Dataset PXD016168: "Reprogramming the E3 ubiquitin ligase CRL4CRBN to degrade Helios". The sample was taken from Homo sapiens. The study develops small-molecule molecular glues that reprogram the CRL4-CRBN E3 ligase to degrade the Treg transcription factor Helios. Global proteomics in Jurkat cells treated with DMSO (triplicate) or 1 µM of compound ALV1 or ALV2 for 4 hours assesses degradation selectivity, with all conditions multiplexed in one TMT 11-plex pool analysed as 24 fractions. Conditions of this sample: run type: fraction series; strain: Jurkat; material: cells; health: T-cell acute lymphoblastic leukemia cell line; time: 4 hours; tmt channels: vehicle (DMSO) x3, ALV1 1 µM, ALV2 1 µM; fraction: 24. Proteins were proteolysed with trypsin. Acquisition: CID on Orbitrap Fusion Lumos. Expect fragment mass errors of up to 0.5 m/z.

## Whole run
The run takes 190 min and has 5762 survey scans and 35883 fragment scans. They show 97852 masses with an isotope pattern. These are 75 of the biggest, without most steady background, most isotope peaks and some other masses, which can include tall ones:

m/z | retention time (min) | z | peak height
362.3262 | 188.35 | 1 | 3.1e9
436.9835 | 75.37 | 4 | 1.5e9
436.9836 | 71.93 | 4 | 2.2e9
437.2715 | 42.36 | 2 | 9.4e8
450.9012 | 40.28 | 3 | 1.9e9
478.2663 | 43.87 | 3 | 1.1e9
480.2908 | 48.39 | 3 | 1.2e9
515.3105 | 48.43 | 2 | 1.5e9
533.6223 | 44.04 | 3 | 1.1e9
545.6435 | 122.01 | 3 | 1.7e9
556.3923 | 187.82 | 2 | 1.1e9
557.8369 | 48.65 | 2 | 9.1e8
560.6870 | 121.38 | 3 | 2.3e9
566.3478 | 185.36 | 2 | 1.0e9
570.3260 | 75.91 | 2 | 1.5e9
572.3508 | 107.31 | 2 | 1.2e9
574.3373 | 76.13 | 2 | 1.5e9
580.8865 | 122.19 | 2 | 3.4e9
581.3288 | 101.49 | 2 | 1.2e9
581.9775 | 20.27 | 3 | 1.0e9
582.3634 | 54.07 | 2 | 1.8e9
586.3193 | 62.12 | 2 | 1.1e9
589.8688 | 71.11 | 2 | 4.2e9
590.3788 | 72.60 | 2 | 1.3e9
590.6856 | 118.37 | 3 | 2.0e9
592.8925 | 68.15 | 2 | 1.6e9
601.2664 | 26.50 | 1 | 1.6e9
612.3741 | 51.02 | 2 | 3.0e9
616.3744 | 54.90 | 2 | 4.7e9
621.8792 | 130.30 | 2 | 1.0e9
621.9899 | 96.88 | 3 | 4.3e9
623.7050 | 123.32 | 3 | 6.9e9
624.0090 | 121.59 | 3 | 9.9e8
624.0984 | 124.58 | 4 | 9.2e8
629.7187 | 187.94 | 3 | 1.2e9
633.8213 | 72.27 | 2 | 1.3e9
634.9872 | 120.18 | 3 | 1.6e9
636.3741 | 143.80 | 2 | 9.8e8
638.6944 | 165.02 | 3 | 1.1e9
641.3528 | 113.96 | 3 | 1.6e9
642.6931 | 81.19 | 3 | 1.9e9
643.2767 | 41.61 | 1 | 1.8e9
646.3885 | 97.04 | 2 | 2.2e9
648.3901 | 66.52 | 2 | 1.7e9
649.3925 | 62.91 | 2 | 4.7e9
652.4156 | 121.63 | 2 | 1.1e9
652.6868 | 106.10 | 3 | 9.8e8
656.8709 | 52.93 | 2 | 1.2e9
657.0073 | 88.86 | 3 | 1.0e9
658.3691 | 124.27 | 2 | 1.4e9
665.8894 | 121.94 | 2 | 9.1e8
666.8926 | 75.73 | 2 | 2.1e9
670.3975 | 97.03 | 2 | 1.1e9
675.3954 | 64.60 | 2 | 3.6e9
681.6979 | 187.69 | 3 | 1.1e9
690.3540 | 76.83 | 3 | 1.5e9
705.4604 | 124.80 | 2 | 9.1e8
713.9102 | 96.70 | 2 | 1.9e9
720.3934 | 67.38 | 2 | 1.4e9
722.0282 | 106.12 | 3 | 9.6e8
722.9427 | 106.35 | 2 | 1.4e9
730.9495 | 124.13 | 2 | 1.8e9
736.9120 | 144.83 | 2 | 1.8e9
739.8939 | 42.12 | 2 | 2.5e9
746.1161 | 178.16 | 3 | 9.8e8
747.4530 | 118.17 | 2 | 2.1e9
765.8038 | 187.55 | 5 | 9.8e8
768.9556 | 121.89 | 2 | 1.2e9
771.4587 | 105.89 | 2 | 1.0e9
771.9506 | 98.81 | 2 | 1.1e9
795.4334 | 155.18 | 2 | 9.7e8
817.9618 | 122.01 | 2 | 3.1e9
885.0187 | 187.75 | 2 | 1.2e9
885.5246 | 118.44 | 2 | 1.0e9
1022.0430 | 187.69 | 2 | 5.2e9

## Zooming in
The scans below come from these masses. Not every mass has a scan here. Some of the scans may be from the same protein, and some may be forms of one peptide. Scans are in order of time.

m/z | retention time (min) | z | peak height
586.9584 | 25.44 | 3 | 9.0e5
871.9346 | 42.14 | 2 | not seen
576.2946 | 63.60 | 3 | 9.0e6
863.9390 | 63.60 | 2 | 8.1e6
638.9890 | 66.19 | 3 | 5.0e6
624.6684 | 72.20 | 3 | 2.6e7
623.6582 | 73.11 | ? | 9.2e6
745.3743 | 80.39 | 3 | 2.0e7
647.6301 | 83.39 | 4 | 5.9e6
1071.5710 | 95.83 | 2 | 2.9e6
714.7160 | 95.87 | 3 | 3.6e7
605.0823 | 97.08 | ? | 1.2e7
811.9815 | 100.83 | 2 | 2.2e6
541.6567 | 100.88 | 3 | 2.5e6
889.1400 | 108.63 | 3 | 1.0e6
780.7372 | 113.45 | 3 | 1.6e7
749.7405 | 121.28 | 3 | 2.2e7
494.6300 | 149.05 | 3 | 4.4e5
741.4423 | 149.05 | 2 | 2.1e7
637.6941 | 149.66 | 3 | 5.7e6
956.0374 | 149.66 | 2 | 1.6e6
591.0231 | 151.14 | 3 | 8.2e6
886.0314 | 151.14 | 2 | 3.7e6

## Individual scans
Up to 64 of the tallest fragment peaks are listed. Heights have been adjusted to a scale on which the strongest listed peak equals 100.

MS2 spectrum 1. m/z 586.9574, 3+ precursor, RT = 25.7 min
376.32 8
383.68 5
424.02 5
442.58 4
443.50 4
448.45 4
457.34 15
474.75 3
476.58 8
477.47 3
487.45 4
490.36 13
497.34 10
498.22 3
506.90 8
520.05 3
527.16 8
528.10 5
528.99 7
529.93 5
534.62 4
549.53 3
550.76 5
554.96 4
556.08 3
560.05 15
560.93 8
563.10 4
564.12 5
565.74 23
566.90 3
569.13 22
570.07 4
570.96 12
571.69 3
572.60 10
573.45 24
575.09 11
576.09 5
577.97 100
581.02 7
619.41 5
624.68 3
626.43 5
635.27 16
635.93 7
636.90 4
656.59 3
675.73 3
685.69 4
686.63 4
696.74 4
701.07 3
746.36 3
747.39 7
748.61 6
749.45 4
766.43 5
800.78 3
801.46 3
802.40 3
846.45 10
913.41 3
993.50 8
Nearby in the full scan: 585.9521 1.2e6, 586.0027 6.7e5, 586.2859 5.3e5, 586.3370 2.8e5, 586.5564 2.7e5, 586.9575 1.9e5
Sequence: (+229.16)-VNSGC(+57.02)VM(+15.99)M(+15.99)ENK(+229.16)
P(correct): 0.99
Labelled peaks: 376.32 -> y1 | 457.34 -> y5 2+ | 490.36 -> y2 | 497.34 -> b7 2+ | 506.90 -> y6 2+ | 570.96 -> b8 2+ | 577.97 -> y7-H2O 2+ | 619.41 -> y3 | 635.27 -> b9 2+ | 747.39 -> b5 | 766.43 -> y4 | 846.45 -> b6 | 913.41 -> y5 | 993.50 -> b7

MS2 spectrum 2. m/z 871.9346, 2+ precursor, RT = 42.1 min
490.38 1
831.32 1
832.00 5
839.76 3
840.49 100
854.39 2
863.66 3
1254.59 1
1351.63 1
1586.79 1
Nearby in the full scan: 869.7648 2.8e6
Sequence: (+229.16)-VNSGC(+57.02)VM(+15.99)MENK(+229.16)
P(correct): 0.30
Not ruled out: (+229.16)-VNSGC(+57.02)VMM(+15.99)ENK(+229.16) 0.30
Labelled peaks (first sequence): 490.38 -> y2

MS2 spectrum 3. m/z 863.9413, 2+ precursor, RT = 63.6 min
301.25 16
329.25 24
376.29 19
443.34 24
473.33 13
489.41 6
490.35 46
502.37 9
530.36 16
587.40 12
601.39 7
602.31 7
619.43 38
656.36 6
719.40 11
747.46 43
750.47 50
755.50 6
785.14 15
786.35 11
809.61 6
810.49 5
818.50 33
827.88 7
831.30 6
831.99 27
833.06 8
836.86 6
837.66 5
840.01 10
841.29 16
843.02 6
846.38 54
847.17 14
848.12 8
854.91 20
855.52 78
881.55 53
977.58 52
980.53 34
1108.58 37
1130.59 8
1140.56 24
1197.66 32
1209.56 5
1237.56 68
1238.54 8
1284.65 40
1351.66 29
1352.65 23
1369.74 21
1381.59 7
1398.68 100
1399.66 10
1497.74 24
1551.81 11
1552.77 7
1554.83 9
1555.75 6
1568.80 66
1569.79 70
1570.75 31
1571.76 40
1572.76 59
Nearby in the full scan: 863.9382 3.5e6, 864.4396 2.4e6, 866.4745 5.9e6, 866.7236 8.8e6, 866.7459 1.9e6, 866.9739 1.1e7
Against scan 1, the neutral mass is about 31.98 Da lighter. Shared peaks include scan 1's b5, b6, y1, y2 and y3. Shifted by that mass: scan 1's y5 to 881.55.
Sequence: (+229.16)-VNSGC(+57.02)VMMENK(+229.16)
P(correct): 0.99
Labelled peaks: 301.25 -> a1 | 329.25 -> b1 | 376.29 -> y1 | 443.34 -> b2 | 473.33 -> y2-NH3 | 490.35 -> y2 | 502.37 -> a3 | 530.36 -> b3 | 587.40 -> b4 | 601.39 -> y3-H2O | 619.43 -> y3 | 719.40 -> a5 | 747.46 -> b5 | 750.47 -> y4 | 846.38 -> b6 | 854.91 -> prec-H2O 2+ | 881.55 -> y5 | 977.58 -> b7 | 980.53 -> y6 | 1108.58 -> b8 | 1140.56 -> y7 | 1197.66 -> y8 | 1209.56 -> a9 | 1237.56 -> b9 | 1238.54 -> b9 M+1 | 1284.65 -> y9 | 1351.66 -> b10 | 1352.65 -> b10 M+1 | 1381.59 -> y10-NH3 | 1398.68 -> y10 | 1399.66 -> y10 M+1

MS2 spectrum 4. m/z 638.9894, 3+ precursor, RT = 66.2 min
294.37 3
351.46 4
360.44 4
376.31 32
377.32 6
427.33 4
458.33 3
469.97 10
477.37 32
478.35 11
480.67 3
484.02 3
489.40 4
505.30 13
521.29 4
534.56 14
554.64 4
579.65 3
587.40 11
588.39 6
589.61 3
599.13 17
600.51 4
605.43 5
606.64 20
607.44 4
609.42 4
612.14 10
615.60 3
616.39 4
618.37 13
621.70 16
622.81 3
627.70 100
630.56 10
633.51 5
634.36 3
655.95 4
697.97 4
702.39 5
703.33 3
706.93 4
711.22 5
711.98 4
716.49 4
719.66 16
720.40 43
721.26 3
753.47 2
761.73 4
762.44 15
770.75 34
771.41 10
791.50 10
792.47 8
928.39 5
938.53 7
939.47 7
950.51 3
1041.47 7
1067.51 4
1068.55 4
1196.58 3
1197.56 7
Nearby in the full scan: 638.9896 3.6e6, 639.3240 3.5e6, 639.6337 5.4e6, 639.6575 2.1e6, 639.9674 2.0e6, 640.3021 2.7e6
Sequence: (+229.16)-DIEGFM(+15.99)EENQTK(+229.16)
P(correct): 0.99
Labelled peaks: 376.31 -> y1 | 377.32 -> y1 M+1 | 458.33 -> b2 | 469.97 -> b6 2+ | 477.37 -> y2 | 478.35 -> y2 M+1 | 489.40 -> y6 2+ | 534.56 -> b7 2+ | 587.40 -> b3 | 599.13 -> b8 2+ | 605.43 -> y3 | 616.39 -> a4 | 719.66 -> y4 or b10 2+ | 770.75 -> b11 2+ | 791.50 -> b5 | 938.53 -> b6 | 1067.51 -> b7 | 1196.58 -> b8

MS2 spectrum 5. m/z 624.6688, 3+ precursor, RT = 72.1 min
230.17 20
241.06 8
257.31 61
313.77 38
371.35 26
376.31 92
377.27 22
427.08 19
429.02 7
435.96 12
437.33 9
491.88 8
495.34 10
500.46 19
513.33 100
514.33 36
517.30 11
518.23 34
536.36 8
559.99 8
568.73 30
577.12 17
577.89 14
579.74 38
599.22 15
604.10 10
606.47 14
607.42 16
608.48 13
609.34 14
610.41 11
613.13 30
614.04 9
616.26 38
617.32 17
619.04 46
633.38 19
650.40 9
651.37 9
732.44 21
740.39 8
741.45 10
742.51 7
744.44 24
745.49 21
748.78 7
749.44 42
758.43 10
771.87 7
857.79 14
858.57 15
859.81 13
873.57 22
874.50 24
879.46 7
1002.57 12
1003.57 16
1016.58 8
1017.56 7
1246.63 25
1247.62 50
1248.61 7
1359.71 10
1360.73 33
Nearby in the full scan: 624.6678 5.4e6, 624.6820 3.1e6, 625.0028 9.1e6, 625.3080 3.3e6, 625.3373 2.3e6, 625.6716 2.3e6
Sequence: (+229.16)-TWVQEEEDIHK(+229.16)
P(correct): 0.99
Labelled peaks: 257.31 -> y2 2+ | 313.77 -> y3 2+ | 376.31 -> y1 | 377.27 -> y1 M+1 | 435.96 -> y5 2+ | 437.33 -> b5 2+ | 495.34 -> y2-H2O | 500.46 -> y6 2+ | 513.33 -> y2 | 514.33 -> y2 M+1 | 517.30 -> b2 | 609.34 -> y3-NH3 | 616.26 -> b3 | 617.32 -> b3 M+1 | 619.04 -> prec-H2O 3+ | 741.45 -> y4 | 744.44 -> b4 | 748.78 -> b10 2+ | 771.87 -> y10 2+ | 873.57 -> b5 | 1002.57 -> b6 | 1246.63 -> b8 | 1359.71 -> b9

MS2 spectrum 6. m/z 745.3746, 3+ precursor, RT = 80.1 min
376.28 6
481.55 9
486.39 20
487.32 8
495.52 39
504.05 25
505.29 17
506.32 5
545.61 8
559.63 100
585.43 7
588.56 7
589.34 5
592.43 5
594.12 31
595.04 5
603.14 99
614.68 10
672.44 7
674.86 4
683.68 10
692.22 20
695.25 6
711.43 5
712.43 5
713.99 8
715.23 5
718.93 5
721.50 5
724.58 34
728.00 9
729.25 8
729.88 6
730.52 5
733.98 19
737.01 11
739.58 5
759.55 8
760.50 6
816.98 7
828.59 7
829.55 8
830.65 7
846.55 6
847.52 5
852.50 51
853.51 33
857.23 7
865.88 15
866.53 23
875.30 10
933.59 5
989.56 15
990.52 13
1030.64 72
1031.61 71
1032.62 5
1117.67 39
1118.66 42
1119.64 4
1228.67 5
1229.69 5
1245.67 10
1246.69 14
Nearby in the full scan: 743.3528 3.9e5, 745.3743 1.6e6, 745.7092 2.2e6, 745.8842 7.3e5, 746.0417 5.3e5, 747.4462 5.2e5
Sequence: (+229.16)-C(+57.02)DSFLHQSPSSSSVPTLR
P(correct): 0.99
Labelled peaks: 486.39 -> y4 | 495.52 -> b6 2+ | 559.63 -> y11 2+ or b7 2+ | 585.43 -> y5 | 592.43 -> b3 | 603.14 -> b8 2+ | 672.44 -> y6 | 692.22 -> y13 2+ | 711.43 -> a4 | 759.55 -> y7 | 828.59 -> y8-H2O | 829.55 -> y8-NH3 | 846.55 -> y8 | 852.50 -> b5 | 853.51 -> b5 M+1 | 865.88 -> y16 2+ or b14-H2O 2+ | 875.30 -> b14 2+ | 933.59 -> y9 | 989.56 -> b6 | 1030.64 -> y10 or b17 2+ | 1117.67 -> y11 | 1228.67 -> y12-NH3 | 1229.69 -> y12-NH3 M+1 | 1245.67 -> y12

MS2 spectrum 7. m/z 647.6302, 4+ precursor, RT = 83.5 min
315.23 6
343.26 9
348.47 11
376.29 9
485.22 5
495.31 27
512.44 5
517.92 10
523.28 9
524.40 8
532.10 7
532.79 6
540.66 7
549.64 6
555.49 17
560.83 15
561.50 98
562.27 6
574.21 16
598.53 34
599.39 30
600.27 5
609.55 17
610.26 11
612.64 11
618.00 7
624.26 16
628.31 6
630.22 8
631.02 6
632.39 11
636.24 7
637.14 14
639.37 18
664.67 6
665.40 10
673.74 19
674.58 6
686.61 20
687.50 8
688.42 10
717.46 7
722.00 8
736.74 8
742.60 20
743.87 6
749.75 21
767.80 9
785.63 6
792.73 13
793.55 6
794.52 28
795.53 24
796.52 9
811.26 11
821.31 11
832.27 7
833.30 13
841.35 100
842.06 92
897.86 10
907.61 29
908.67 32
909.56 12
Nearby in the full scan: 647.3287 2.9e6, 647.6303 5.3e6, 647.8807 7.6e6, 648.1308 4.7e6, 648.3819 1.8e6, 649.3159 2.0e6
Sequence: (+229.16)-IPSAPVIPTHQASVTTERPK(+229.16)
P(correct): 0.99
Labelled peaks: 343.26 -> b1 | 376.29 -> y1 | 598.53 -> b4 | 609.55 -> y9 2+ | 673.74 -> y10 2+ | 792.73 -> y12 2+ | 794.52 -> b6 | 841.35 -> y13 2+ | 897.86 -> y14 2+ | 907.61 -> b7

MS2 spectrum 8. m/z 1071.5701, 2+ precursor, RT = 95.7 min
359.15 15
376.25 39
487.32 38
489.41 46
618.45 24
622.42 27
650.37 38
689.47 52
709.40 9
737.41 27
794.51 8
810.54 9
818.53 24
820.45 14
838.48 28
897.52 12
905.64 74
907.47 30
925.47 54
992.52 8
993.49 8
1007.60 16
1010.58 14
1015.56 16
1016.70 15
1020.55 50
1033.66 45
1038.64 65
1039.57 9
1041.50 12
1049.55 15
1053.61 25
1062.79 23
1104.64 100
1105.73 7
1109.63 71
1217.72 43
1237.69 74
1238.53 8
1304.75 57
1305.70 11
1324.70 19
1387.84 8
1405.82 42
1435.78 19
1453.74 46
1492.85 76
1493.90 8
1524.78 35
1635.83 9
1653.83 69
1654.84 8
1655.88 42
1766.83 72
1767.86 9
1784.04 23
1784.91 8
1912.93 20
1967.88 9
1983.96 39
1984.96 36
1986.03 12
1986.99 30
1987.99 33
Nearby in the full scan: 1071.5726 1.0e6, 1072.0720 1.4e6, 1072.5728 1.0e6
Sequence: (+229.16)-EQYSTSLAQSEAELK(+229.16)
P(correct): 0.99
Labelled peaks: 359.15 -> b1 | 376.25 -> y1 | 487.32 -> b2 | 489.41 -> y2 | 618.45 -> y3 | 622.42 -> a3 | 650.37 -> b3 | 689.47 -> y4 | 709.40 -> a4 | 737.41 -> b4 | 810.54 -> a5 | 818.53 -> y5 | 820.45 -> b5-H2O | 838.48 -> b5 | 897.52 -> a6 | 905.64 -> y6 | 907.47 -> b6-H2O | 925.47 -> b6 | 1010.58 -> a7 | 1015.56 -> y7-H2O | 1020.55 -> b7-H2O | 1033.66 -> y7 | 1038.64 -> b7 | 1039.57 -> b7 M+1 | 1062.79 -> prec-H2O 2+ | 1104.64 -> y8 | 1105.73 -> y8 M+1 | 1109.63 -> b8 | 1217.72 -> y9 | 1237.69 -> b9 | 1238.53 -> b9 M+1 | 1304.75 -> y10 | 1305.70 -> y10 M+1 | 1324.70 -> b10 | 1387.84 -> y11-H2O | 1405.82 -> y11 | 1435.78 -> b11-H2O | 1453.74 -> b11 | 1492.85 -> y12 | 1493.90 -> y12 M+1 | 1524.78 -> b12 | 1635.83 -> b13-H2O | 1653.83 -> b13 | 1654.84 -> b13 M+1 | 1655.88 -> y13 | 1766.83 -> b14 | 1767.86 -> b14 M+1 | 1784.04 -> y14 | 1784.91 -> y14 M+1

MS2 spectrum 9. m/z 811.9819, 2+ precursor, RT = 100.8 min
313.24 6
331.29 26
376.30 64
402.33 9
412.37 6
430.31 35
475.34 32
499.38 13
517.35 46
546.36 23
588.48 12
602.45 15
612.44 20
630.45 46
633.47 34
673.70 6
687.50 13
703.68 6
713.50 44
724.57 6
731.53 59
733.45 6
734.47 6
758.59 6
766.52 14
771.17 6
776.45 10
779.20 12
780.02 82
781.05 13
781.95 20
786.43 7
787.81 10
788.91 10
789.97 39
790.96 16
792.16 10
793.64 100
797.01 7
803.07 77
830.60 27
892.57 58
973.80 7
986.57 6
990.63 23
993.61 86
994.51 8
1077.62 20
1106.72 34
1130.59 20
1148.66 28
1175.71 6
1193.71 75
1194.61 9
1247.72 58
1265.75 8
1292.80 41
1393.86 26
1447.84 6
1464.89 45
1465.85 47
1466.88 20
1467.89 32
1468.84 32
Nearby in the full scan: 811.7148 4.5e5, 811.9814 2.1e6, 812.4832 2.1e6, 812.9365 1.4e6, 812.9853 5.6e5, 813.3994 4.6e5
Sequence: (+229.16)-TVSLTVC(+57.02)SAVK(+229.16)
P(correct): 0.99
Labelled peaks: 331.29 -> b1 | 376.30 -> y1 | 402.33 -> a2 | 412.37 -> b2-H2O | 430.31 -> b2 | 475.34 -> y2 | 499.38 -> b3-H2O | 517.35 -> b3 | 546.36 -> y3 | 588.48 -> y9-H2O 2+ | 602.45 -> a4 | 612.44 -> b4-H2O | 630.45 -> b4 | 633.47 -> y4 | 713.50 -> b5-H2O | 731.53 -> b5 | 776.45 -> y5-NH3 | 793.64 -> y5 | 803.07 -> prec-H2O 2+ | 830.60 -> b6 | 892.57 -> y6 | 990.63 -> b7 | 993.61 -> y7 | 994.51 -> y7 M+1 | 1077.62 -> b8 | 1106.72 -> y8 | 1130.59 -> b9-H2O | 1148.66 -> b9 | 1175.71 -> y9-H2O | 1193.71 -> y9 | 1194.61 -> y9 M+1 | 1247.72 -> b10 | 1292.80 -> y10

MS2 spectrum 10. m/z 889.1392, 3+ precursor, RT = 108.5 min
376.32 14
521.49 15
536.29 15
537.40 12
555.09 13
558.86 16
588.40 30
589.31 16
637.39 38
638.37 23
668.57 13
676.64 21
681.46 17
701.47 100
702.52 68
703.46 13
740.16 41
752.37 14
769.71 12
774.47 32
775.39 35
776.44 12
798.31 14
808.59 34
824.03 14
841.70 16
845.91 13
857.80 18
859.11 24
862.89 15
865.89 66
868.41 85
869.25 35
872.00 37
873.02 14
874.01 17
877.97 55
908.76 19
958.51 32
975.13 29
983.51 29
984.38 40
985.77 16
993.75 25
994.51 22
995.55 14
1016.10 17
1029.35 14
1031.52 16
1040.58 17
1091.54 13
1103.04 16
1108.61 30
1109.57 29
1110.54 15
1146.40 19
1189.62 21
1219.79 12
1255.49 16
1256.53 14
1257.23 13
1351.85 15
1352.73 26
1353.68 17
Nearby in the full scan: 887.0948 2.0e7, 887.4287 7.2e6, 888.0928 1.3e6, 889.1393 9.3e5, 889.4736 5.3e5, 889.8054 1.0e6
Sequence: (+229.16)-TGSILPSVGSSVGSVNGYHTC(+57.02)K(+229.16)
P(correct): 0.99
Labelled peaks: 376.32 -> y1 | 536.29 -> y2 | 588.40 -> b4 | 637.39 -> y3 | 701.47 -> b5 | 769.71 -> y12 2+ | 774.47 -> y4 | 841.70 -> y14 2+ | 994.51 -> y6 | 995.55 -> y6 M+1 | 1091.54 -> y7-NH3 | 1108.61 -> y7 | 1189.62 -> y8-H2O

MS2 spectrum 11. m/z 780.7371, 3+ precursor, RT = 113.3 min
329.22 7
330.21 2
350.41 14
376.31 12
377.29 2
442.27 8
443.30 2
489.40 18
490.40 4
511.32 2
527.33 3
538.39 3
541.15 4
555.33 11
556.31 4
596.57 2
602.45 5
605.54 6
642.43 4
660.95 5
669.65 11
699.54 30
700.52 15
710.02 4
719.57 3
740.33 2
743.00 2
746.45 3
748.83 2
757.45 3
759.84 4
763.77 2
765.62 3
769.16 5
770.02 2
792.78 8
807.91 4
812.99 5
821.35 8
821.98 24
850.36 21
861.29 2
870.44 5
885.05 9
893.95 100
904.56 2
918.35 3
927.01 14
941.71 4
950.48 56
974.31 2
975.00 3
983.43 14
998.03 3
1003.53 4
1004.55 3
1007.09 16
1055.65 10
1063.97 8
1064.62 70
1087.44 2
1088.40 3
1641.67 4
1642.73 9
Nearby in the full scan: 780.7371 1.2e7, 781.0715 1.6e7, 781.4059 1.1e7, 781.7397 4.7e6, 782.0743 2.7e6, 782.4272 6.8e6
Sequence: NVDLLSDM(+15.99)VQEHDEPILK(+229.16)
P(correct): 0.99
Labelled peaks: 329.22 -> b3 | 350.41 -> y4 2+ | 376.31 -> y1 | 377.29 -> y1 M+1 | 442.27 -> b4 | 443.30 -> b4 M+1 | 489.40 -> y2 | 490.40 -> y2 M+1 | 527.33 -> a5 | 538.39 -> b5-NH3 | 555.33 -> b5 | 556.31 -> b5 M+1 | 602.45 -> y3 | 605.54 -> y8 2+ | 642.43 -> b6 | 669.65 -> y9 2+ | 699.54 -> y4 | 700.52 -> y4 M+1 | 740.33 -> b7-NH3 | 757.45 -> b7 | 821.35 -> b14 2+ | 850.36 -> y12 2+ | 904.56 -> b8 | 950.48 -> y14 2+ | 983.43 -> b17 2+ | 1003.53 -> b9 | 1004.55 -> b9 M+1 | 1641.67 -> b14

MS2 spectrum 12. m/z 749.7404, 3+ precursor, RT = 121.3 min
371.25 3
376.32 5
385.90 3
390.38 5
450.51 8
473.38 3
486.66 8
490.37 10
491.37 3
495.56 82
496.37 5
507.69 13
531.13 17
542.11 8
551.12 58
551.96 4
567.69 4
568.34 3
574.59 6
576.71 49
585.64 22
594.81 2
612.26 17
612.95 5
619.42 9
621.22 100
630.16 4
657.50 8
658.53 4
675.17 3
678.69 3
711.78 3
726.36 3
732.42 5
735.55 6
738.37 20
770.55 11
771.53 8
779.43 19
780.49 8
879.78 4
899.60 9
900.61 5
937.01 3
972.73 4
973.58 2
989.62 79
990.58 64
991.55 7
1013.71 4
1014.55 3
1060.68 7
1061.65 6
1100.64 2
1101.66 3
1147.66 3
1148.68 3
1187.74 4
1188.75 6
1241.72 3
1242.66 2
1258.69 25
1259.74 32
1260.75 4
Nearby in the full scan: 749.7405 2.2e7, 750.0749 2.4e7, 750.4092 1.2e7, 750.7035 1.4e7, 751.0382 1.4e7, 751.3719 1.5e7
Sequence: (+229.16)-SLNIIENSSAPIC(+57.02)ENK(+229.16)
P(correct): 0.99
Labelled peaks: 376.32 -> y1 | 473.38 -> y2-NH3 | 490.37 -> y2 | 491.37 -> y2 M+1 | 495.56 -> y6 2+ | 531.13 -> y7 2+ | 542.11 -> b8-H2O 2+ | 551.12 -> b8 2+ | 574.59 -> y8 2+ | 585.64 -> b9-H2O 2+ | 619.42 -> y3 | 621.22 -> b10-H2O 2+ | 657.50 -> b4 | 658.53 -> b4 M+1 | 770.55 -> b5 | 779.43 -> y4 | 780.49 -> y4 M+1 | 899.60 -> b6 | 900.61 -> b6 M+1 | 989.62 -> y6 | 1013.71 -> b7 | 1014.55 -> b7 M+1 | 1060.68 -> y7 | 1100.64 -> b8 | 1147.66 -> y8 | 1187.74 -> b9 | 1241.72 -> b10-NH3 | 1242.66 -> b10-NH3 M+1 | 1258.69 -> b10

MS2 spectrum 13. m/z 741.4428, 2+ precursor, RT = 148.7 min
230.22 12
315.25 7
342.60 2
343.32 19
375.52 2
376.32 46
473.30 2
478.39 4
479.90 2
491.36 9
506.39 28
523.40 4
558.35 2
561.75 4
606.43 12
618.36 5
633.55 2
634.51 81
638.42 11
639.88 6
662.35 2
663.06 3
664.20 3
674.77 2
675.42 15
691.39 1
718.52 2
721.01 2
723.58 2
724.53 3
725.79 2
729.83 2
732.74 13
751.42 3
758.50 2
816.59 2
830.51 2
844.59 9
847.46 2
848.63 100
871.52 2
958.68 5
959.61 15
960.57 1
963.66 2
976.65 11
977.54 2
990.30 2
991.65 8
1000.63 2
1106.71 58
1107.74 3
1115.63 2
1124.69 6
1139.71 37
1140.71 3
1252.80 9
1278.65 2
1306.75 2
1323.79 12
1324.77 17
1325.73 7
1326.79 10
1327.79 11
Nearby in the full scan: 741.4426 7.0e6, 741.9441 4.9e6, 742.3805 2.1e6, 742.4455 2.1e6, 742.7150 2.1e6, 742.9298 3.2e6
Sequence: (+229.16)-LYQPLFDK(+229.16)
P(correct): 0.99
Labelled peaks: 315.25 -> a1 | 343.32 -> b1 | 376.32 -> y1 | 478.39 -> a2 | 491.36 -> y2 | 506.39 -> b2 | 606.43 -> a3 | 634.51 -> b3 | 638.42 -> y3 | 732.74 -> prec-H2O 2+ | 751.42 -> y4 | 816.59 -> a5 | 844.59 -> b5 | 848.63 -> y5 | 958.68 -> y6-H2O | 959.61 -> y6-NH3 | 960.57 -> y6-NH3 M+1 | 976.65 -> y6 | 977.54 -> y6 M+1 | 991.65 -> b6 | 1106.71 -> b7 | 1107.74 -> b7 M+1 | 1139.71 -> y7 | 1140.71 -> y7 M+1

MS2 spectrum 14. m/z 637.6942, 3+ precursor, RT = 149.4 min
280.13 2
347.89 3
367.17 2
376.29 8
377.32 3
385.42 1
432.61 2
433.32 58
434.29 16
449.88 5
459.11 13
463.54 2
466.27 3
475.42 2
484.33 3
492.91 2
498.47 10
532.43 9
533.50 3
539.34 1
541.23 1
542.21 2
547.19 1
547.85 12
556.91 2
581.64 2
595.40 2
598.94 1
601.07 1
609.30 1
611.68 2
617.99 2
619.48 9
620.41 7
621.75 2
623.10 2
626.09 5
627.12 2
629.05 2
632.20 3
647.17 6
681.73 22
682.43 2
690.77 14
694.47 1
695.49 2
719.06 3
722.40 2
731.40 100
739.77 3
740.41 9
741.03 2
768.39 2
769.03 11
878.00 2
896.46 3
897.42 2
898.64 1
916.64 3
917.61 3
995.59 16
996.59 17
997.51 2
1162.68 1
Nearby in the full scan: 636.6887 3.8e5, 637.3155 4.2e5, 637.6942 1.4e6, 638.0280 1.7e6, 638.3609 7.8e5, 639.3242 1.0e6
Sequence: (+229.16)-FM(+15.99)AVSDVPSLSVGK(+229.16)
P(correct): 0.99
Labelled peaks: 376.29 -> y1 | 377.32 -> b1 | 433.32 -> y2 | 434.29 -> y2 M+1 | 449.88 -> y7-H2O 2+ | 459.11 -> y7 2+ | 498.47 -> b7 2+ | 532.43 -> y3 | 533.50 -> y3 M+1 | 556.91 -> y9-H2O 2+ | 595.40 -> b3 | 619.48 -> y4 | 690.77 -> b11 2+ | 896.46 -> b6 | 916.64 -> y7 | 995.59 -> b7

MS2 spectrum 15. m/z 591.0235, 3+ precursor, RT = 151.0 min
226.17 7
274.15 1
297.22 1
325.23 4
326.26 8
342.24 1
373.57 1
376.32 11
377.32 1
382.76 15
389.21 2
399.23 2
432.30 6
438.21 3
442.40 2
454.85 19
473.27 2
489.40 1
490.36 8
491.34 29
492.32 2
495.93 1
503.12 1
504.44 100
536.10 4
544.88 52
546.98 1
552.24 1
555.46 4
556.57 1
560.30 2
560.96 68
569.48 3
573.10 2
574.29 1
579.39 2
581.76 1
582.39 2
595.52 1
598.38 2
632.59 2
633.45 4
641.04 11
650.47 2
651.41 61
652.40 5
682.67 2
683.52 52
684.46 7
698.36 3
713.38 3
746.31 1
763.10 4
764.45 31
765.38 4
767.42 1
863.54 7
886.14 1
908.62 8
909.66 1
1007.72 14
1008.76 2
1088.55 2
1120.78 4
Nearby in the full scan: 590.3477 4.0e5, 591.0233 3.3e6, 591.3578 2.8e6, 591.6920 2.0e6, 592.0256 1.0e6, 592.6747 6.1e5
Sequence: (+229.16)-VLLQPQVLC(+57.02)DK(+229.16)
P(correct): 0.99
Labelled peaks: 326.26 -> y3 2+ | 376.32 -> y1 | 377.32 -> y1 M+1 | 382.76 -> y4 2+ | 432.30 -> y5 2+ | 442.40 -> b2 | 454.85 -> b6 2+ | 491.34 -> y2 | 492.32 -> y2 M+1 | 504.44 -> b7 2+ | 544.88 -> y7 2+ | 555.46 -> b3 | 556.57 -> b3 M+1 | 560.96 -> b8 2+ | 633.45 -> y3-H2O | 641.04 -> b9 2+ | 651.41 -> y3 | 652.40 -> y3 M+1 | 683.52 -> b4 | 684.46 -> b4 M+1 | 698.36 -> b10 2+ | 764.45 -> y4 | 765.38 -> y4 M+1 | 863.54 -> y5 | 908.62 -> b6 | 909.66 -> b6 M+1 | 1007.72 -> b7 | 1008.76 -> b7 M+1 | 1088.55 -> y7 | 1120.78 -> b8

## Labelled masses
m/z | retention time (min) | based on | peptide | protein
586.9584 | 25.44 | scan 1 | (+229.16)-VNSGC(+57.02)VM(+15.99)M(+15.99)ENK(+229.16) | MACF1
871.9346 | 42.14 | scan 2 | (+229.16)-VNSGC(+57.02)VM(+15.99)MENK(+229.16) (only a guess) | MACF1, if the peptide is right
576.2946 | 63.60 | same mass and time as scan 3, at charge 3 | (+229.16)-VNSGC(+57.02)VMMENK(+229.16) | MACF1
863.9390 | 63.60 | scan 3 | (+229.16)-VNSGC(+57.02)VMMENK(+229.16) | MACF1
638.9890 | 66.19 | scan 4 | (+229.16)-DIEGFM(+15.99)EENQTK(+229.16) | MACF1
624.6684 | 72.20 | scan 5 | (+229.16)-TWVQEEEDIHK(+229.16) | KNL1
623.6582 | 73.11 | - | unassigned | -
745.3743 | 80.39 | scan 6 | (+229.16)-C(+57.02)DSFLHQSPSSSSVPTLR | MACF1
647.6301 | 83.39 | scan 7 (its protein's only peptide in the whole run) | (+229.16)-IPSAPVIPTHQASVTTERPK(+229.16) | OSBPL7 (rests on one peptide)
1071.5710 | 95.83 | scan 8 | (+229.16)-EQYSTSLAQSEAELK(+229.16) | MACF1
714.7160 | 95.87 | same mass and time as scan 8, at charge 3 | (+229.16)-EQYSTSLAQSEAELK(+229.16) | MACF1
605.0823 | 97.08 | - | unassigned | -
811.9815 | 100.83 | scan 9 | (+229.16)-TVSLTVC(+57.02)SAVK(+229.16) | MACF1
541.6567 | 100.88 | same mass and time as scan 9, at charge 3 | (+229.16)-TVSLTVC(+57.02)SAVK(+229.16) | MACF1
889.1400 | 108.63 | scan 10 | (+229.16)-TGSILPSVGSSVGSVNGYHTC(+57.02)K(+229.16) | MACF1
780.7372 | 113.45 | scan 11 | NVDLLSDM(+15.99)VQEHDEPILK(+229.16) | NAP1L1
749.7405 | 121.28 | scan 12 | (+229.16)-SLNIIENSSAPIC(+57.02)ENK(+229.16) | KNL1
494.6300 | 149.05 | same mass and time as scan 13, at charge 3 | (+229.16)-LYQPLFDK(+229.16) | NAP1L1 (or a close relative)
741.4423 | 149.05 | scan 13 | (+229.16)-LYQPLFDK(+229.16) | NAP1L1 (or a close relative)
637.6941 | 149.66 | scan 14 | (+229.16)-FM(+15.99)AVSDVPSLSVGK(+229.16) | FOCAD
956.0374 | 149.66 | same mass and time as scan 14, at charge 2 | (+229.16)-FM(+15.99)AVSDVPSLSVGK(+229.16) | FOCAD
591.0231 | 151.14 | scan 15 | (+229.16)-VLLQPQVLC(+57.02)DK(+229.16) | FOCAD
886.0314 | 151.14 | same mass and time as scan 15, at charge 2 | (+229.16)-VLLQPQVLC(+57.02)DK(+229.16) | FOCAD

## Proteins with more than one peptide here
- Scans 1, 3, 4, 6, 8, 9 and 10: 6 peptides of Microtubule-actin cross-linking factor 1, isoforms 1/2/3/4/5 (MACF1, Q9UPN3). These scans cover residues 1115-1132, 3309-3319, 3679-3690, 3861-3875, 4409-4430 and 5112-5122 of its 7388 residues. Scan 2 may belong here too.
- Scans 5 and 12: 2 peptides of Outer kinetochore KNL1 complex subunit KNL1 (KNL1, Q8NG31). These scans cover residues 1500-1515 and 1789-1799 of its 2342 residues.
- Scans 11 and 13: 2 peptides of Nucleosome assembly protein 1-like 1 (NAP1L1, P55209). These scans cover residues 109-116 and 177-194 of its 391 residues. 1 of the peptides could also come from a close relative.
- Scans 14 and 15: 2 peptides of Focadhesin (FOCAD, Q5VW36). These scans cover residues 201-211 and 564-577 of its 1801 residues.